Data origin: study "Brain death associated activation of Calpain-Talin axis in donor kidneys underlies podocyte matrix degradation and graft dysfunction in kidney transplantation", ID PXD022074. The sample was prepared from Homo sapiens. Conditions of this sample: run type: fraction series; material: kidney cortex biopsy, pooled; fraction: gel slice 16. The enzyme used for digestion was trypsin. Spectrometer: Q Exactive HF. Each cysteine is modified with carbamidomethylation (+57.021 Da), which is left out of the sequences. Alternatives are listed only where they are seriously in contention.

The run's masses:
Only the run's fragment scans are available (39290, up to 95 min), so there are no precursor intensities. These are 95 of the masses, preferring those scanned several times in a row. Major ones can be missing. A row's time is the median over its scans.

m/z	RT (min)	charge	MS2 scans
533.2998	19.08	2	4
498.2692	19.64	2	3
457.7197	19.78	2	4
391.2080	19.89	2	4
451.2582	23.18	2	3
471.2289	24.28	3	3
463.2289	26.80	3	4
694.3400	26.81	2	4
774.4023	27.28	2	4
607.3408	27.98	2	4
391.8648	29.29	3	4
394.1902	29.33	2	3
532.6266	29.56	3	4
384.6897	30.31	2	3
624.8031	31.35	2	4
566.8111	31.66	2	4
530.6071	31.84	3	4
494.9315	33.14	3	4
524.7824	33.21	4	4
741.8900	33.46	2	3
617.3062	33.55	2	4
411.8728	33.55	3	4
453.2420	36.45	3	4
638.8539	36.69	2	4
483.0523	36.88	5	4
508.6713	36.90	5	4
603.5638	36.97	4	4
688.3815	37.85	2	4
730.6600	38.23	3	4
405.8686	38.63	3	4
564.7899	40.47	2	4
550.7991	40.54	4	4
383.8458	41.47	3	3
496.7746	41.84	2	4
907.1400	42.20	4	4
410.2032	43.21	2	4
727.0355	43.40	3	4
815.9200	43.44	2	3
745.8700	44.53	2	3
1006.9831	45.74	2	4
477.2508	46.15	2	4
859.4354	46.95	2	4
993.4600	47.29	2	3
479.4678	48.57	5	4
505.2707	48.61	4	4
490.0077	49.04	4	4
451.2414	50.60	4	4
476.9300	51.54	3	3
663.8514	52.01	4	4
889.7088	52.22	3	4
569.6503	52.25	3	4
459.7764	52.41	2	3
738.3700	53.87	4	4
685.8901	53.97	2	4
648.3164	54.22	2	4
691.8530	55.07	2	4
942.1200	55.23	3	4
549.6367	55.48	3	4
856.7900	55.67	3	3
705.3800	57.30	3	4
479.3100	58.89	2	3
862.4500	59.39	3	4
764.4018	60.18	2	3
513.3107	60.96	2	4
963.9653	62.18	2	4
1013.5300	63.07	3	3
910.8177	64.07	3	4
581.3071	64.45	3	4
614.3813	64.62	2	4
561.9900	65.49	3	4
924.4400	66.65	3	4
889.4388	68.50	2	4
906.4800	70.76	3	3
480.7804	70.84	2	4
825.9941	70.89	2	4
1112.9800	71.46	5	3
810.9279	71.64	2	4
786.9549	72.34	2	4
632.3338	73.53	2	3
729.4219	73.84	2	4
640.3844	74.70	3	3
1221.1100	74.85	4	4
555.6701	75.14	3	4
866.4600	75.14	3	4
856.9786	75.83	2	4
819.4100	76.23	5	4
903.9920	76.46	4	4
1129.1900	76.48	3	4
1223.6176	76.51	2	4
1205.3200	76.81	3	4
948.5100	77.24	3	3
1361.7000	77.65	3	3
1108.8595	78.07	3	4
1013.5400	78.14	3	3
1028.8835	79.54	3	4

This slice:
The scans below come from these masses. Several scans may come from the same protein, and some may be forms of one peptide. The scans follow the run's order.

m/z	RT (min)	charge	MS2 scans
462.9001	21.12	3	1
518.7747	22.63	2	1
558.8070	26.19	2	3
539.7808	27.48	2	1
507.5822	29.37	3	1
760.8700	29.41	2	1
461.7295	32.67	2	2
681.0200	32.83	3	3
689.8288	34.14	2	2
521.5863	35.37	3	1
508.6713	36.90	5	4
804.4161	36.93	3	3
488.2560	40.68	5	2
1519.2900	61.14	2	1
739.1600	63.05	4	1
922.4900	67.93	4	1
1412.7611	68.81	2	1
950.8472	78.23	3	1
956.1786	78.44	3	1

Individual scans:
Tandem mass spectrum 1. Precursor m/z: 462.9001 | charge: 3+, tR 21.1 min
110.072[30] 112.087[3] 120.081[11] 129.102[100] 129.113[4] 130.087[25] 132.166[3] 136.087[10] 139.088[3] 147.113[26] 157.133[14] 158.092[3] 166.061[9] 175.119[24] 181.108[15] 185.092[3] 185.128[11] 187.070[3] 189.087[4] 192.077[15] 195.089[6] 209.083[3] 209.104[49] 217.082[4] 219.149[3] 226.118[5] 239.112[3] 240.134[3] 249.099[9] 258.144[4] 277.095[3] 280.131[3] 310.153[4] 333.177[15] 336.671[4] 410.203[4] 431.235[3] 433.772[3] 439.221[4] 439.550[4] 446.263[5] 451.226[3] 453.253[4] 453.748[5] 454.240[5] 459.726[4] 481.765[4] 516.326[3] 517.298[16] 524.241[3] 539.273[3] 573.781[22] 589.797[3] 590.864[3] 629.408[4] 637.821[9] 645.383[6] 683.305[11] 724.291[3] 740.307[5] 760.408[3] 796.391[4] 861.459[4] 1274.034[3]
Call: AHTDTTDKALGEK
How sure: 0.99
Alternative assignments: none in contention
From: Guanidino acid hydrolase, mitochondrial (AGMAT, Q9BSE5)
Peak assignments: H immonium at 110.072, y1-H2O at 129.102, y1-NH3 at 130.087, y1 at 147.113, a2 at 181.108, b2 at 209.104, y2-H2O at 258.144, b3 at 310.153, y3 at 333.177, y8^2 at 431.235, y12^3 at 439.221, y4 at 446.263, y9^2 at 481.765, y5 at 517.298, y10^2 at 539.273, y11^2 at 589.797, y6 at 645.383, b7-H2O at 724.291, y7 at 760.408, y8 at 861.459

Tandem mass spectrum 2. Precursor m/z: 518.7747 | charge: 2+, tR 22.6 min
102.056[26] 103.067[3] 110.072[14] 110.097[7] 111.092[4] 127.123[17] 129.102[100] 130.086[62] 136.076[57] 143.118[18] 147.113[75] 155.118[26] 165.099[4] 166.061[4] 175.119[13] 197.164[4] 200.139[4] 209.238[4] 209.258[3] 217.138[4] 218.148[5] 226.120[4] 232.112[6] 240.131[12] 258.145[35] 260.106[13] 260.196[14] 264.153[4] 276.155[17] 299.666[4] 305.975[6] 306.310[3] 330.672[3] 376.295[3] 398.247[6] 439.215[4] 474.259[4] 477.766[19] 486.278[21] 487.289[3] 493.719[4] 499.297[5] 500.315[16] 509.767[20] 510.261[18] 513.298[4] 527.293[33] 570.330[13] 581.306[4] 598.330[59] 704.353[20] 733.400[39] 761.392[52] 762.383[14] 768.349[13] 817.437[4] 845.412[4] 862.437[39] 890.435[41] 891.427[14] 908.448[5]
Call: RIQEAYEK
How sure: 0.98
Alternative assignments: none in contention
From: Guanidino acid hydrolase, mitochondrial (AGMAT, Q9BSE5)
Peak assignments: E immonium at 102.056, y1-H2O at 129.102, y1-NH3 at 130.086, Y immonium at 136.076, y1 at 147.113, y2-H2O at 258.145, b4^2 at 264.153, y2 at 276.155, b5^2 at 299.666, b3 at 398.247, y3 at 439.215, a4 at 499.297, parent-H2O^2 at 509.767, b4 at 527.293, b5-NH3 at 581.306, b5 at 598.330, a6 at 733.400, b6 at 761.392, y7-H2O at 862.437, b7 at 890.435

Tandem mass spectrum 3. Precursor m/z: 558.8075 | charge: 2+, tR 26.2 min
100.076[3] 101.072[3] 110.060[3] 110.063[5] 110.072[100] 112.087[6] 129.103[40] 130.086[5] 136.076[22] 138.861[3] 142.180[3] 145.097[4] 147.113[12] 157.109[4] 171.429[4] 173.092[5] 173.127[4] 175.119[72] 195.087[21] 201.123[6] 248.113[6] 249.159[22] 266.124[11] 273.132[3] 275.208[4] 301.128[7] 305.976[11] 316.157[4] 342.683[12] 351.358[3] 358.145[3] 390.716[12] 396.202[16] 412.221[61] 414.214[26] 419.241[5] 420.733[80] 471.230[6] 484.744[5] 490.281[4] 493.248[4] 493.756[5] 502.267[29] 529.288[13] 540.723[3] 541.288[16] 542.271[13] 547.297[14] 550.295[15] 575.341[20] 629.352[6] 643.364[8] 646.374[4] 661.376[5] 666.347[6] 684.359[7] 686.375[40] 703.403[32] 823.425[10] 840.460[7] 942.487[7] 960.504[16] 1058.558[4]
Call: LYHGAPFRR
How sure: 0.99
Alternative assignments: none in contention
From: Guanidino acid hydrolase, mitochondrial (AGMAT, Q9BSE5)
Peak assignments: H immonium at 110.072, R-NH3 immonium at 112.087, Y immonium at 136.076, y1-H2O at 157.109, y1 at 175.119, int. HG at 195.087, a2 at 249.159, int. HGA at 266.124, int. YH-CO at 273.132, int. YH at 301.128, b3-H2O at 396.202, y7-NH3^2 at 412.221, b3 at 414.214, y7^2 at 420.733, b4 at 471.230, y8-NH3^2 at 493.756, y8^2 at 502.267, b5 at 542.271, parent-NH3^2 at 550.295, y4 at 575.341, y5-NH3 at 629.352, y5 at 646.374, y6-NH3 at 686.375, y6 at 703.403, y7-NH3 at 823.425, y7 at 840.460, b8 at 942.487

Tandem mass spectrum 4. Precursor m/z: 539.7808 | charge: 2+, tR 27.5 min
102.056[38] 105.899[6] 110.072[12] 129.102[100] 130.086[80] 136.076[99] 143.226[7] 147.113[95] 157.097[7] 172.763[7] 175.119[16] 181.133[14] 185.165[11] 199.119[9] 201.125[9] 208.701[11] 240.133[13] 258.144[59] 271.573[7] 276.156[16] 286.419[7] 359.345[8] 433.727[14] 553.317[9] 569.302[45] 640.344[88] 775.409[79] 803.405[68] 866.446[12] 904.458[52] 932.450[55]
Relative to scan 2, this peptide measures about 42.01 Da heavier. The peaks in common include that scan's y1 and y2. Moved by the same mass: that scan's b4 to 569.302, b5 to 640.344, b6 to 803.405, b7 to 932.450.
Call: (ac)-RIQEAYEK
How sure: 0.80
Alternative assignments: something else [0.20]
From: Guanidino acid hydrolase, mitochondrial (AGMAT, Q9BSE5), if the peptide is right
Peak assignments: E immonium at 102.056, y1-H2O at 129.102, y1-NH3 at 130.086, Y immonium at 136.076, y1 at 147.113, b1 at 199.119, y2-H2O at 258.144, y2 at 276.156, b4 at 569.302, b5 at 640.344, a6 at 775.409, b6 at 803.405, a7 at 904.458, b7 at 932.450

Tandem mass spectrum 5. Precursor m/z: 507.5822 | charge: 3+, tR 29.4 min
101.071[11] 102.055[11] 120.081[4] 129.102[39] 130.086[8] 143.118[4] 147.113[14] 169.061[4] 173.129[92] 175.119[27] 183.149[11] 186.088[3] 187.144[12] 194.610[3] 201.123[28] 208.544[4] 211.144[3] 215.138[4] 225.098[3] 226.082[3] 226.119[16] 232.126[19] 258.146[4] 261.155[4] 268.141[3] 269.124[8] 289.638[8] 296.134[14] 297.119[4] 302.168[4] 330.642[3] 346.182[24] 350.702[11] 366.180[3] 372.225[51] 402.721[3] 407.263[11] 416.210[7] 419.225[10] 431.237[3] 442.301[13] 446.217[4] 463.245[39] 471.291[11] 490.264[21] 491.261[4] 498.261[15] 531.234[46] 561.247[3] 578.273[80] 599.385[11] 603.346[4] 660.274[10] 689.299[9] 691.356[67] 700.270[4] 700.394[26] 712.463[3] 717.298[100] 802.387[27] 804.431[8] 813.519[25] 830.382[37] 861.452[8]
Call: RCVDEGLLDCKR
How sure: 0.99
Alternative assignments: none in contention
From: Guanidino acid hydrolase, mitochondrial (AGMAT, Q9BSE5)
Peak assignments: E immonium at 102.055, y1 at 175.119, y3^2 at 232.126, y4^2 at 289.638, b5^2 at 330.642, y5^2 at 346.182, y6^2 at 402.721, b3 at 416.210, y7^2 at 431.237, y3-NH3 at 446.217, y3 at 463.245, b4 at 531.234, y4-NH3 at 561.247, y4 at 578.273, b5 at 660.274, a6 at 689.299, y5 at 691.356, b6-NH3 at 700.270, b6 at 717.298, a7 at 802.387, y6 at 804.431, b7 at 830.382, y7 at 861.452

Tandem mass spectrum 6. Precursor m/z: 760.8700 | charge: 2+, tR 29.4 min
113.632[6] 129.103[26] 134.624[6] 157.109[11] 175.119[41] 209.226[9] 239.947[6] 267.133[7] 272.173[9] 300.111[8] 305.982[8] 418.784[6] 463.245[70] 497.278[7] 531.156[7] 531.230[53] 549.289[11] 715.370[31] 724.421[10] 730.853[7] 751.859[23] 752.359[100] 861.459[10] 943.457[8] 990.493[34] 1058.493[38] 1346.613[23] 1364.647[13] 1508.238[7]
The same neutral mass as scan 5, at another charge and at about the same time. Shared peaks include that scan's b4, y1, y3 and y7.
Call: RCVDEGLLDCKR
How sure: 0.99
Alternative assignments: none in contention
From: Guanidino acid hydrolase, mitochondrial (AGMAT, Q9BSE5)
Peak assignments: y1-H2O at 157.109, y1 at 175.119, b2-NH3 at 300.111, y3 at 463.245, b4 at 531.230, parent-H2O^2 at 751.859, parent-NH3^2 at 752.359, y7 at 861.459, b8 at 943.457, y8 at 990.493, b9 at 1058.493, b11 at 1346.613, y11 at 1364.647

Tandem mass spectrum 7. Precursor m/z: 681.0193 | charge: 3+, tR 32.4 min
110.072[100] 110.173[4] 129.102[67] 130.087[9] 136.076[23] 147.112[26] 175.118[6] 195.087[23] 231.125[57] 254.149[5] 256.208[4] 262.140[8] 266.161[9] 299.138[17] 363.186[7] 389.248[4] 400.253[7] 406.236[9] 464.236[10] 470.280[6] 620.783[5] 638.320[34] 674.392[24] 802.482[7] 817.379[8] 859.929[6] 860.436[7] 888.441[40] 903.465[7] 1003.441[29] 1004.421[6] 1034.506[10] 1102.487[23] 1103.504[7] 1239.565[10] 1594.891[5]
Call: KHGPVGLLHVDAHTDTTDK
How sure: 0.99
Alternative assignments: none in contention
From: Guanidino acid hydrolase, mitochondrial (AGMAT, Q9BSE5)
Peak assignments: H immonium at 110.072, y1-H2O at 129.102, y1-NH3 at 130.087, y1 at 147.112, int. HG at 195.087, int. GPV at 254.149, y2 at 262.140, b2 at 266.161, y3 at 363.186, y4 at 464.236, b9^2 at 470.280, y18^3 at 638.320, b8 at 802.482, y7 at 817.379, y16^2 at 859.929, y16^2+i at 860.436, y17^2 at 888.441, y9 at 1003.441, y10 at 1102.487, y11 at 1239.565

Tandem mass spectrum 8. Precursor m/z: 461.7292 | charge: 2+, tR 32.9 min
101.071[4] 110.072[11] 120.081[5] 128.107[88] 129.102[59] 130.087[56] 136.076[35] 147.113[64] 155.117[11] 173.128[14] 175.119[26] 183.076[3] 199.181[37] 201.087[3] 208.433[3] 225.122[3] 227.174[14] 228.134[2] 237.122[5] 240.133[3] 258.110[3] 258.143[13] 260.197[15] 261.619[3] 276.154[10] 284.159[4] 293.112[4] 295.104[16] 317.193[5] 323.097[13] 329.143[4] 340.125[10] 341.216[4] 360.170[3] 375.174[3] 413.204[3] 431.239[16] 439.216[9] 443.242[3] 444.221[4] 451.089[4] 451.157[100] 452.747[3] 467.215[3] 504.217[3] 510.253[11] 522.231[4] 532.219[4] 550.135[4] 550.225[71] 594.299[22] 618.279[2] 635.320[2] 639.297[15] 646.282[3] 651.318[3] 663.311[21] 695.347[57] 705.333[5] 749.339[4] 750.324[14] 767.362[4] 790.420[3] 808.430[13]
Against scan 2, the neutral mass is about 114.09 Da lighter. Recurring here: that scan's y1, y2 and y3. Moved by the same mass: that scan's b3 to 284.159 (b2 here), b4 to 413.204 (b3 here).
Call: (ac)-IQEAYEK
How sure: 0.90
Alternative assignments: none in contention
From: Guanidino acid hydrolase, mitochondrial (AGMAT, Q9BSE5)
Peak assignments: Q immonium at 101.071, a1 at 128.107, y1-H2O at 129.102, y1-NH3 at 130.087, Y immonium at 136.076, y1 at 147.113, y2-H2O at 258.143, y2 at 276.154, b2 at 284.159, int. QEA at 329.143, y6-H2O^2 at 375.174, b3 at 413.204, y3 at 439.216, b4-NH3 at 467.215, y4 at 510.253, y5 at 639.297, y6-H2O at 749.339, y6-NH3 at 750.324, y6 at 767.362

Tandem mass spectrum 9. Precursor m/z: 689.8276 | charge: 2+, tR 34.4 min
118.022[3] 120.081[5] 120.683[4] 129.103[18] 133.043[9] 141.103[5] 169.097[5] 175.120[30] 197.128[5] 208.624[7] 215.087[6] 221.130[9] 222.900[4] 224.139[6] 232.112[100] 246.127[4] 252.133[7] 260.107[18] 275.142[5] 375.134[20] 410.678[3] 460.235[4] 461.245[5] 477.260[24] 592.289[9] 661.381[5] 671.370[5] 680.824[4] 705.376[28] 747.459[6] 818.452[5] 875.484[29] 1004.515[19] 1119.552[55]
Call: CVDEGLLDCK(me)R
How sure: 0.90
Alternative assignments: none in contention
From: Guanidino acid hydrolase, mitochondrial (AGMAT, Q9BSE5)
Peak assignments: a1 at 133.043, y1 at 175.120, a2 at 232.112, b2 at 260.107, b3 at 375.134, y3-NH3 at 460.235, y3 at 477.260, y4 at 592.289, parent-H2O^2 at 680.824, y5 at 705.376, y6 at 818.452, y7 at 875.484, y8 at 1004.515, y9 at 1119.552

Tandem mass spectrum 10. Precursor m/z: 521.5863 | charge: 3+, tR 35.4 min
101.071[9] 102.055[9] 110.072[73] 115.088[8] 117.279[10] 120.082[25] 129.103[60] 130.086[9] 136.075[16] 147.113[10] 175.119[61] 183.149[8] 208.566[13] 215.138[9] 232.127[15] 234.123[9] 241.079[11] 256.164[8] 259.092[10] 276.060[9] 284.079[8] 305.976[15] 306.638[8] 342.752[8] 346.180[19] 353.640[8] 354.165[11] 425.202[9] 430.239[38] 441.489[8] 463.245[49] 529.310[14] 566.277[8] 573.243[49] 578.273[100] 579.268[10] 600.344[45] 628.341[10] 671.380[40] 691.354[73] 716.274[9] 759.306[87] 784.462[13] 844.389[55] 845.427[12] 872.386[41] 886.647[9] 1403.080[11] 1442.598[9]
Compared with scan 6, the neutral mass is about 42.01 Da heavier. Shared peaks include that scan's y1 and y3. Shifted by that mass: that scan's b4 to 573.243.
Call: (ac)-RCVDEGLLDCKR
How sure: 0.75
Alternative assignments: something else [0.25]
From: Guanidino acid hydrolase, mitochondrial (AGMAT, Q9BSE5), if the peptide is right
Peak assignments: E immonium at 102.055, y1 at 175.119, y3^2 at 232.127, y5^2 at 346.180, y3 at 463.245, b4 at 573.243, y4 at 578.273, y5 at 691.354, b6 at 759.306, b7 at 872.386

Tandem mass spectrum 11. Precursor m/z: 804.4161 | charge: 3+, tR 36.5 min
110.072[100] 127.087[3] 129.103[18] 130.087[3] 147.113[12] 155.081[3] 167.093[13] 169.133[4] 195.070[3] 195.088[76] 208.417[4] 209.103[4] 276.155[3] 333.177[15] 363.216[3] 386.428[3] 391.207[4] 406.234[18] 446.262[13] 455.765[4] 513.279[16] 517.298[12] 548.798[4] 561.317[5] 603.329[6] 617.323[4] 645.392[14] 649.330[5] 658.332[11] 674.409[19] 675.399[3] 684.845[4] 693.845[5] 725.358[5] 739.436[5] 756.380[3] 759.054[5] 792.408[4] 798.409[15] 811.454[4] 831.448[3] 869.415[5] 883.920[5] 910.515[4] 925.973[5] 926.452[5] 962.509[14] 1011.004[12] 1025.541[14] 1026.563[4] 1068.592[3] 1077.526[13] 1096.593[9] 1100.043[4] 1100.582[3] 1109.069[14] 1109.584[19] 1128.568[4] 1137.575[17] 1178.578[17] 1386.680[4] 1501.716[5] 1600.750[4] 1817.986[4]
Relative to scan 1, the neutral mass is about 1024.55 Da heavier. The peaks in common include scan 1's y1, y3, y4, y5 and y6.
Call: HGPVGLLHVDAHTDTTDKALGEK
How sure: 0.99
Alternative assignments: none in contention
From: Guanidino acid hydrolase, mitochondrial (AGMAT, Q9BSE5)
Peak assignments: H immonium at 110.072, int. GP-CO at 127.087, y1-H2O at 129.103, y1-NH3 at 130.087, y1 at 147.113, int. GP at 155.081, y3^2 at 167.093, b2 at 195.088, int. AH at 209.103, y2 at 276.155, y3 at 333.177, a4 at 363.216, b4 at 391.207, b8^2 at 406.234, y4 at 446.262, b9^2 at 455.765, b10^2 at 513.279, y5 at 517.298, b11^2 at 548.798, b6 at 561.317, b12^2 at 617.323, y6 at 645.392, y12-H2O^2 at 649.330, y12^2 at 658.332, b7 at 674.409, y13-H2O^2 at 684.845, y13^2 at 693.845, b14^2 at 725.358, parent-H2O^3 at 798.409, b8 at 811.454, y16^2 at 869.415, b17^2 at 883.920, b9 at 910.515, y17^2 at 925.973, y9 at 962.509, y19^2 at 1011.004, b10 at 1025.541, a11 at 1068.592, y10 at 1077.526, b11 at 1096.593, y21-NH3^2 at 1100.582, y21^2 at 1109.069, y22-H2O^2 at 1128.568, y22^2 at 1137.575, y11 at 1178.578, y13 at 1386.680, y14 at 1501.716, y15 at 1600.750

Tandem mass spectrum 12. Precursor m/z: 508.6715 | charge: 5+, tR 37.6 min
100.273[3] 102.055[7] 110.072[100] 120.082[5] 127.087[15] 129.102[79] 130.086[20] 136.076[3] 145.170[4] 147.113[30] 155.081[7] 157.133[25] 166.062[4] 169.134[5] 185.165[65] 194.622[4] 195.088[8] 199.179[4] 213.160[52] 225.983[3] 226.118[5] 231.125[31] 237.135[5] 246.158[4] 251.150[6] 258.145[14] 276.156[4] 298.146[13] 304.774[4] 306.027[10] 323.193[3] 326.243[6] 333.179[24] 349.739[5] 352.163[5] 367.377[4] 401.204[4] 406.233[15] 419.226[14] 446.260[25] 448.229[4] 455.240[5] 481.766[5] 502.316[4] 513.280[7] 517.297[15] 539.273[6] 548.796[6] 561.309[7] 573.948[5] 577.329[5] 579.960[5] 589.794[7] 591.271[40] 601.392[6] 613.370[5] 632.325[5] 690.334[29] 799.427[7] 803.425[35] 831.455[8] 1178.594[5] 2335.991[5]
Against scan 11, this peptide measures about 128.09 Da heavier. Shared peaks include that scan's y1, y2, y3, y4, y5 and y11. Shifted by that mass, divided by the ion's charge: that scan's b10^2 to 577.329 (b11^2 here).
Call: KHGPVGLLHVDAHTDTTDKALGEK
How sure: 0.90
Alternative assignments: none in contention
From: Guanidino acid hydrolase, mitochondrial (AGMAT, Q9BSE5)
Peak assignments: E immonium at 102.055, H immonium at 110.072, y1-H2O at 129.102, y1-NH3 at 130.086, y1 at 147.113, b5-H2O^2 at 251.150, y2-H2O at 258.145, y2 at 276.156, y3 at 333.179, int. HVD at 352.163, y4 at 446.260, y9^2 at 481.766, y5 at 517.297, y10^2 at 539.273, b11^2 at 577.329, y16^3 at 579.960, y11^2 at 589.794, b18^3 at 632.325, y11 at 1178.594

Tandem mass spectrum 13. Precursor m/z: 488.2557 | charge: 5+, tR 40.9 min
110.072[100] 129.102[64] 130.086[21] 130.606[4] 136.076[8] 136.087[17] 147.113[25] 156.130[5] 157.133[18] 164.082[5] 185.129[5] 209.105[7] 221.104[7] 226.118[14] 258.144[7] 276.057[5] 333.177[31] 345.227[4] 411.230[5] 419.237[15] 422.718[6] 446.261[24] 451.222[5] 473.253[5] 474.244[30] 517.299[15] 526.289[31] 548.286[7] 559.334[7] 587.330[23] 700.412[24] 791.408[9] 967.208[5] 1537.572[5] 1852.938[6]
Compared with scan 11, this peptide measures about 26.02 Da heavier. Recurring here: scan 11's y1, y3, y4 and y5. Moved by the same mass, divided by the ion's charge: that scan's b2 to 221.104, b6 to 587.330, b7 to 700.412, b8^2 to 419.237, b10^2 to 526.289.
Call: (+26)-HGPVGLLHVDAHTDTTDKALGEK
How sure: 0.90
Alternative assignments: none in contention
From: Guanidino acid hydrolase, mitochondrial (AGMAT, Q9BSE5)
Peak assignments: H immonium at 110.072, y1-H2O at 129.102, y1-NH3 at 130.086, a1 at 136.087, y1 at 147.113, int. AL-CO at 157.133, b1 at 164.082, int. AL at 185.129, int. AH at 209.105, b2 at 221.104, y2-H2O at 258.144, y3 at 333.177, b8^2 at 419.237, y8-NH3^2 at 422.718, y4 at 446.261, y9-NH3^2 at 473.253, b5 at 474.244, y5 at 517.299, b10^2 at 526.289, a6 at 559.334, b6 at 587.330, b7 at 700.412

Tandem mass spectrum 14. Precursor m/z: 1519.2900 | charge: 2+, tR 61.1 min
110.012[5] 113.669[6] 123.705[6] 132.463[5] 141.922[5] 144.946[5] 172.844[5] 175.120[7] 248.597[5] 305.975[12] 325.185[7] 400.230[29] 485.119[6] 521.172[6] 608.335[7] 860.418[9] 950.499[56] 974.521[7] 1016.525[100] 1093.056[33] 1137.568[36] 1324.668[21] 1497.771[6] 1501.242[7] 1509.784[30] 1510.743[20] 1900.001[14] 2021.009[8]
Call: LPVQTSPEGLDAAFIGVPLDTGTSNRPGAR via the M+1 peak
How sure: 0.60
Alternative assignments: something else [0.40]
From: Guanidino acid hydrolase, mitochondrial (AGMAT, Q9BSE5), if the peptide is right
Peak assignments: y1 at 175.120, int. PVQ at 325.185, y4 at 400.230, b6-H2O at 608.335, y19^2 at 950.499, y10 at 1016.525, y22^2 at 1093.056, b11 at 1137.568, y13-NH3 at 1324.668, y15 at 1497.771, parent-H2O^2 at 1509.784, y19 at 1900.001

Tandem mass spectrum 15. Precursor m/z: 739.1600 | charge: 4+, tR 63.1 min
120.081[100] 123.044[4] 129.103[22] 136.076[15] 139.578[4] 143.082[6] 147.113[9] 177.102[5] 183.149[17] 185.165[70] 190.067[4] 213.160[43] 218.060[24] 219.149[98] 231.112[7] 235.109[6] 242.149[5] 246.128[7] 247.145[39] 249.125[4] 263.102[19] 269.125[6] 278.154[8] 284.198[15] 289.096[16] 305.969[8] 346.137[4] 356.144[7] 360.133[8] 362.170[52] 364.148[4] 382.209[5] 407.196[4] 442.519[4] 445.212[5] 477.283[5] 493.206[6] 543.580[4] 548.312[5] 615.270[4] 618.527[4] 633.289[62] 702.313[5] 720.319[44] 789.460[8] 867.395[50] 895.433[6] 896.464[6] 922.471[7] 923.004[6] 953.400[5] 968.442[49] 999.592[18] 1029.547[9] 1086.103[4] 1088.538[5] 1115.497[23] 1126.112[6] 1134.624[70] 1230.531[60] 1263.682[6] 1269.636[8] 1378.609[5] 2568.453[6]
Call: IVAAGCIPLTLGGDHTITYPILQAMAKK via the M+1 peak
How sure: 0.90
Alternative assignments: none in contention
From: Guanidino acid hydrolase, mitochondrial (AGMAT, Q9BSE5)
Peak assignments: y1-H2O at 129.103, Y immonium at 136.076, y1 at 147.113, a2 at 185.165, b2 at 213.160, int. VAA at 242.149, b3 at 284.198, int. AGC at 289.096, int. AAGC at 360.133, int. TYP at 362.170, y4 at 477.283, y5 at 548.312, y7 at 789.460, y9 at 999.592, y19^2 at 1029.547, y20^2 at 1086.103, y21-NH3^2 at 1126.112, y21^2 at 1134.624

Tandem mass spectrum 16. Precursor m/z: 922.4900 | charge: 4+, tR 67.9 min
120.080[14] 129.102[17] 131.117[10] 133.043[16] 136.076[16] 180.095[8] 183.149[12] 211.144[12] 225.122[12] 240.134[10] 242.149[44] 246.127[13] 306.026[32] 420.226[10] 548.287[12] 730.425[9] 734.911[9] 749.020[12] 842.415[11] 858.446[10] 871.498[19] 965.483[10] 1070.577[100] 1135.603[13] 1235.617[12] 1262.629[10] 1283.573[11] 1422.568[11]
Call: IQEAYEKIVAAGCIPLTLGGDHTITYPILQAMAK via the M+1 peak
How sure: 0.60
Alternative assignments: something else [0.40]
From: Guanidino acid hydrolase, mitochondrial (AGMAT, Q9BSE5), if the peptide is right
Peak assignments: y1-H2O at 129.102, C(cam) immonium at 133.043, Y immonium at 136.076, int. IP-CO at 183.149, int. IP at 211.144, b2-NH3 at 225.122, b2 at 242.149, y4 at 420.226, y5 at 548.287, y13-H2O^2 at 734.911, y16^2 at 858.446, y8 at 871.498, y20^2 at 1070.577, y10 at 1135.603, y24-NH3^2 at 1262.629

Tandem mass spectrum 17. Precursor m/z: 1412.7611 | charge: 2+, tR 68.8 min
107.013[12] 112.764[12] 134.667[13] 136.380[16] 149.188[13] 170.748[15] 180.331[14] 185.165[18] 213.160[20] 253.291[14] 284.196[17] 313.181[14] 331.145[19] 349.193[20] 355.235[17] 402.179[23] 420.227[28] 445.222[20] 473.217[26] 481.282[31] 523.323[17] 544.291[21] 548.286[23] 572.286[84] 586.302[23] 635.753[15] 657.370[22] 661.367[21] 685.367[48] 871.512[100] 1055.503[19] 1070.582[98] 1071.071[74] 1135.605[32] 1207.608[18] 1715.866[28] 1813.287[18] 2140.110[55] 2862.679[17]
Call: IVAAGCIPLTLGGDHTITYPILQAMAK
How sure: 0.90
Alternative assignments: none in contention
From: Guanidino acid hydrolase, mitochondrial (AGMAT, Q9BSE5)
Peak assignments: a2 at 185.165, b2 at 213.160, b3 at 284.196, int. GCI at 331.145, y3 at 349.193, b4 at 355.235, int. AGCI at 402.179, y4 at 420.227, int. PILQA at 523.323, a6 at 544.291, y5 at 548.286, b6 at 572.286, y6 at 661.367, b7 at 685.367, y8 at 871.512, y20^2 at 1070.582, y10 at 1135.605, y16 at 1715.866, y20 at 2140.110

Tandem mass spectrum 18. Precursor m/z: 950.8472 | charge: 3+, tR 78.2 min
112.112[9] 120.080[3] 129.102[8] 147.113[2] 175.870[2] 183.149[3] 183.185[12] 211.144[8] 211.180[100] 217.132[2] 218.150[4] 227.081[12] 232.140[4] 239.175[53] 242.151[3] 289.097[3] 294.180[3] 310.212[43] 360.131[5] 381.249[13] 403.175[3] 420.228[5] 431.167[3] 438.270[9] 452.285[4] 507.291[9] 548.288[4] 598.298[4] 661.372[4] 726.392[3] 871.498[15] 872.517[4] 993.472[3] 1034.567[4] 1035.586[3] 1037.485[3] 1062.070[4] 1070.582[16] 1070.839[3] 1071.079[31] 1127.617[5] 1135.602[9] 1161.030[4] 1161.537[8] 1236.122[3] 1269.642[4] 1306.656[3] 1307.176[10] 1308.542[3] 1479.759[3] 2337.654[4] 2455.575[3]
Relative to scan 17, this peptide measures about 26.01 Da heavier. The peaks in common include scan 17's y4, y5, y6, y8, y10 and y20^2. Moved by the same mass: scan 17's b2 to 239.175, b3 to 310.212, b4 to 381.249, b6 to 598.298.
Call: (+26)-IVAAGCIPLTLGGDHTITYPILQAMAK
How sure: 0.90
Alternative assignments: none in contention
From: Guanidino acid hydrolase, mitochondrial (AGMAT, Q9BSE5)
Peak assignments: a1 at 112.112, y1-H2O at 129.102, y1 at 147.113, int. IP-CO at 183.149, int. IP at 211.144, a2 at 211.180, y2 at 218.150, b2 at 239.175, int. LQ at 242.151, int. AGC at 289.097, b3 at 310.212, int. AAGC at 360.131, b4 at 381.249, y4 at 420.228, b5 at 438.270, int. PILQ at 452.285, y5 at 548.288, b6 at 598.298, y6 at 661.372, y8 at 871.498, y9 at 1034.567, y20-NH3^2 at 1062.070, y20^2 at 1070.582, y20^2+i at 1071.079, y10 at 1135.602

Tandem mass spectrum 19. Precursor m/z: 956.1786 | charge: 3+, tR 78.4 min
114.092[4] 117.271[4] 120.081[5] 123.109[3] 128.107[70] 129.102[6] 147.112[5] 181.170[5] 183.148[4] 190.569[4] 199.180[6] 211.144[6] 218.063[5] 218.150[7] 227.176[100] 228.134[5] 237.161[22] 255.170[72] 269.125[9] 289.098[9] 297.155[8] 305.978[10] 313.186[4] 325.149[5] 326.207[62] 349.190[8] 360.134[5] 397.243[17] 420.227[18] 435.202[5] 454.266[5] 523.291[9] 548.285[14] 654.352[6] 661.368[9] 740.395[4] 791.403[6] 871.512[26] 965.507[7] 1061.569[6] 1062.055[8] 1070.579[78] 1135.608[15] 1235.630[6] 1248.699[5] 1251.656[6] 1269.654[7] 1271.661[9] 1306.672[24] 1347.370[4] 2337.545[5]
Relative to scan 17, the neutral mass is about 42.01 Da heavier. The peaks in common include that scan's y3, y4, y5, y6, y8, y10 and y20^2. Moved by the same mass: that scan's b2 to 255.170, b3 to 326.207, b4 to 397.243.
Call: (ac)-IVAAGCIPLTLGGDHTITYPILQAMAK
How sure: 0.85
Alternative assignments: something else [0.15]
From: Guanidino acid hydrolase, mitochondrial (AGMAT, Q9BSE5)
Peak assignments: a1 at 128.107, y1-H2O at 129.102, y1 at 147.112, int. IP-CO at 183.148, int. IP at 211.144, y2 at 218.150, a2 at 227.176, int. LGG at 228.134, b2-H2O at 237.161, b2 at 255.170, int. AGC at 289.098, int. LQA at 313.186, b3 at 326.207, y3 at 349.190, int. AAGC at 360.134, b4 at 397.243, y4 at 420.227, b5 at 454.266, y5 at 548.285, y6 at 661.368, y8 at 871.512, y18^2 at 965.507, y20-H2O^2 at 1061.569, y20-NH3^2 at 1062.055, y20^2 at 1070.579, y10 at 1135.608, y11 at 1248.699, y25^2 at 1306.672

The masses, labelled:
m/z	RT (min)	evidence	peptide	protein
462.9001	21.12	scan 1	AHTDTTDKALGEK	AGMAT
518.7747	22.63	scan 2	RIQEAYEK	AGMAT
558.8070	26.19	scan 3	LYHGAPFRR	AGMAT
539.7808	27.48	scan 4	(ac)-RIQEAYEK (uncertain)	AGMAT, if the peptide is right
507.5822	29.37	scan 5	RCVDEGLLDCKR	AGMAT
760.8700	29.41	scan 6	RCVDEGLLDCKR	AGMAT
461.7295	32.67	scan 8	(ac)-IQEAYEK	AGMAT
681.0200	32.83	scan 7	KHGPVGLLHVDAHTDTTDK	AGMAT
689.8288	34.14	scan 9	CVDEGLLDCK(me)R	AGMAT
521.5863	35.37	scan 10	(ac)-RCVDEGLLDCKR (uncertain)	AGMAT, if the peptide is right
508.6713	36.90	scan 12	KHGPVGLLHVDAHTDTTDKALGEK	AGMAT
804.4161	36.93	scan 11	HGPVGLLHVDAHTDTTDKALGEK	AGMAT
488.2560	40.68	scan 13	(+26)-HGPVGLLHVDAHTDTTDKALGEK	AGMAT
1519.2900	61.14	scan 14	LPVQTSPEGLDAAFIGVPLDTGTSNRPGAR via the M+1 peak (uncertain)	AGMAT, if the peptide is right
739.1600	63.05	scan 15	IVAAGCIPLTLGGDHTITYPILQAMAKK via the M+1 peak	AGMAT
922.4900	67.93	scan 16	IQEAYEKIVAAGCIPLTLGGDHTITYPILQAMAK via the M+1 peak (uncertain)	AGMAT, if the peptide is right
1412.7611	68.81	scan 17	IVAAGCIPLTLGGDHTITYPILQAMAK	AGMAT
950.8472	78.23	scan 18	(+26)-IVAAGCIPLTLGGDHTITYPILQAMAK	AGMAT
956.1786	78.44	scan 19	(ac)-IVAAGCIPLTLGGDHTITYPILQAMAK	AGMAT

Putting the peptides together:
- Scans 1, 2, 3, 5, 6, 7, 8, 9, 11, 12, 13, 15, 17, 18 and 19: 11 peptides of Guanidino acid hydrolase, mitochondrial (AGMAT, Q9BSE5). These scans cover residues 140-218 of its 352 residues. Scans 4, 10, 14 and 16 may belong here too.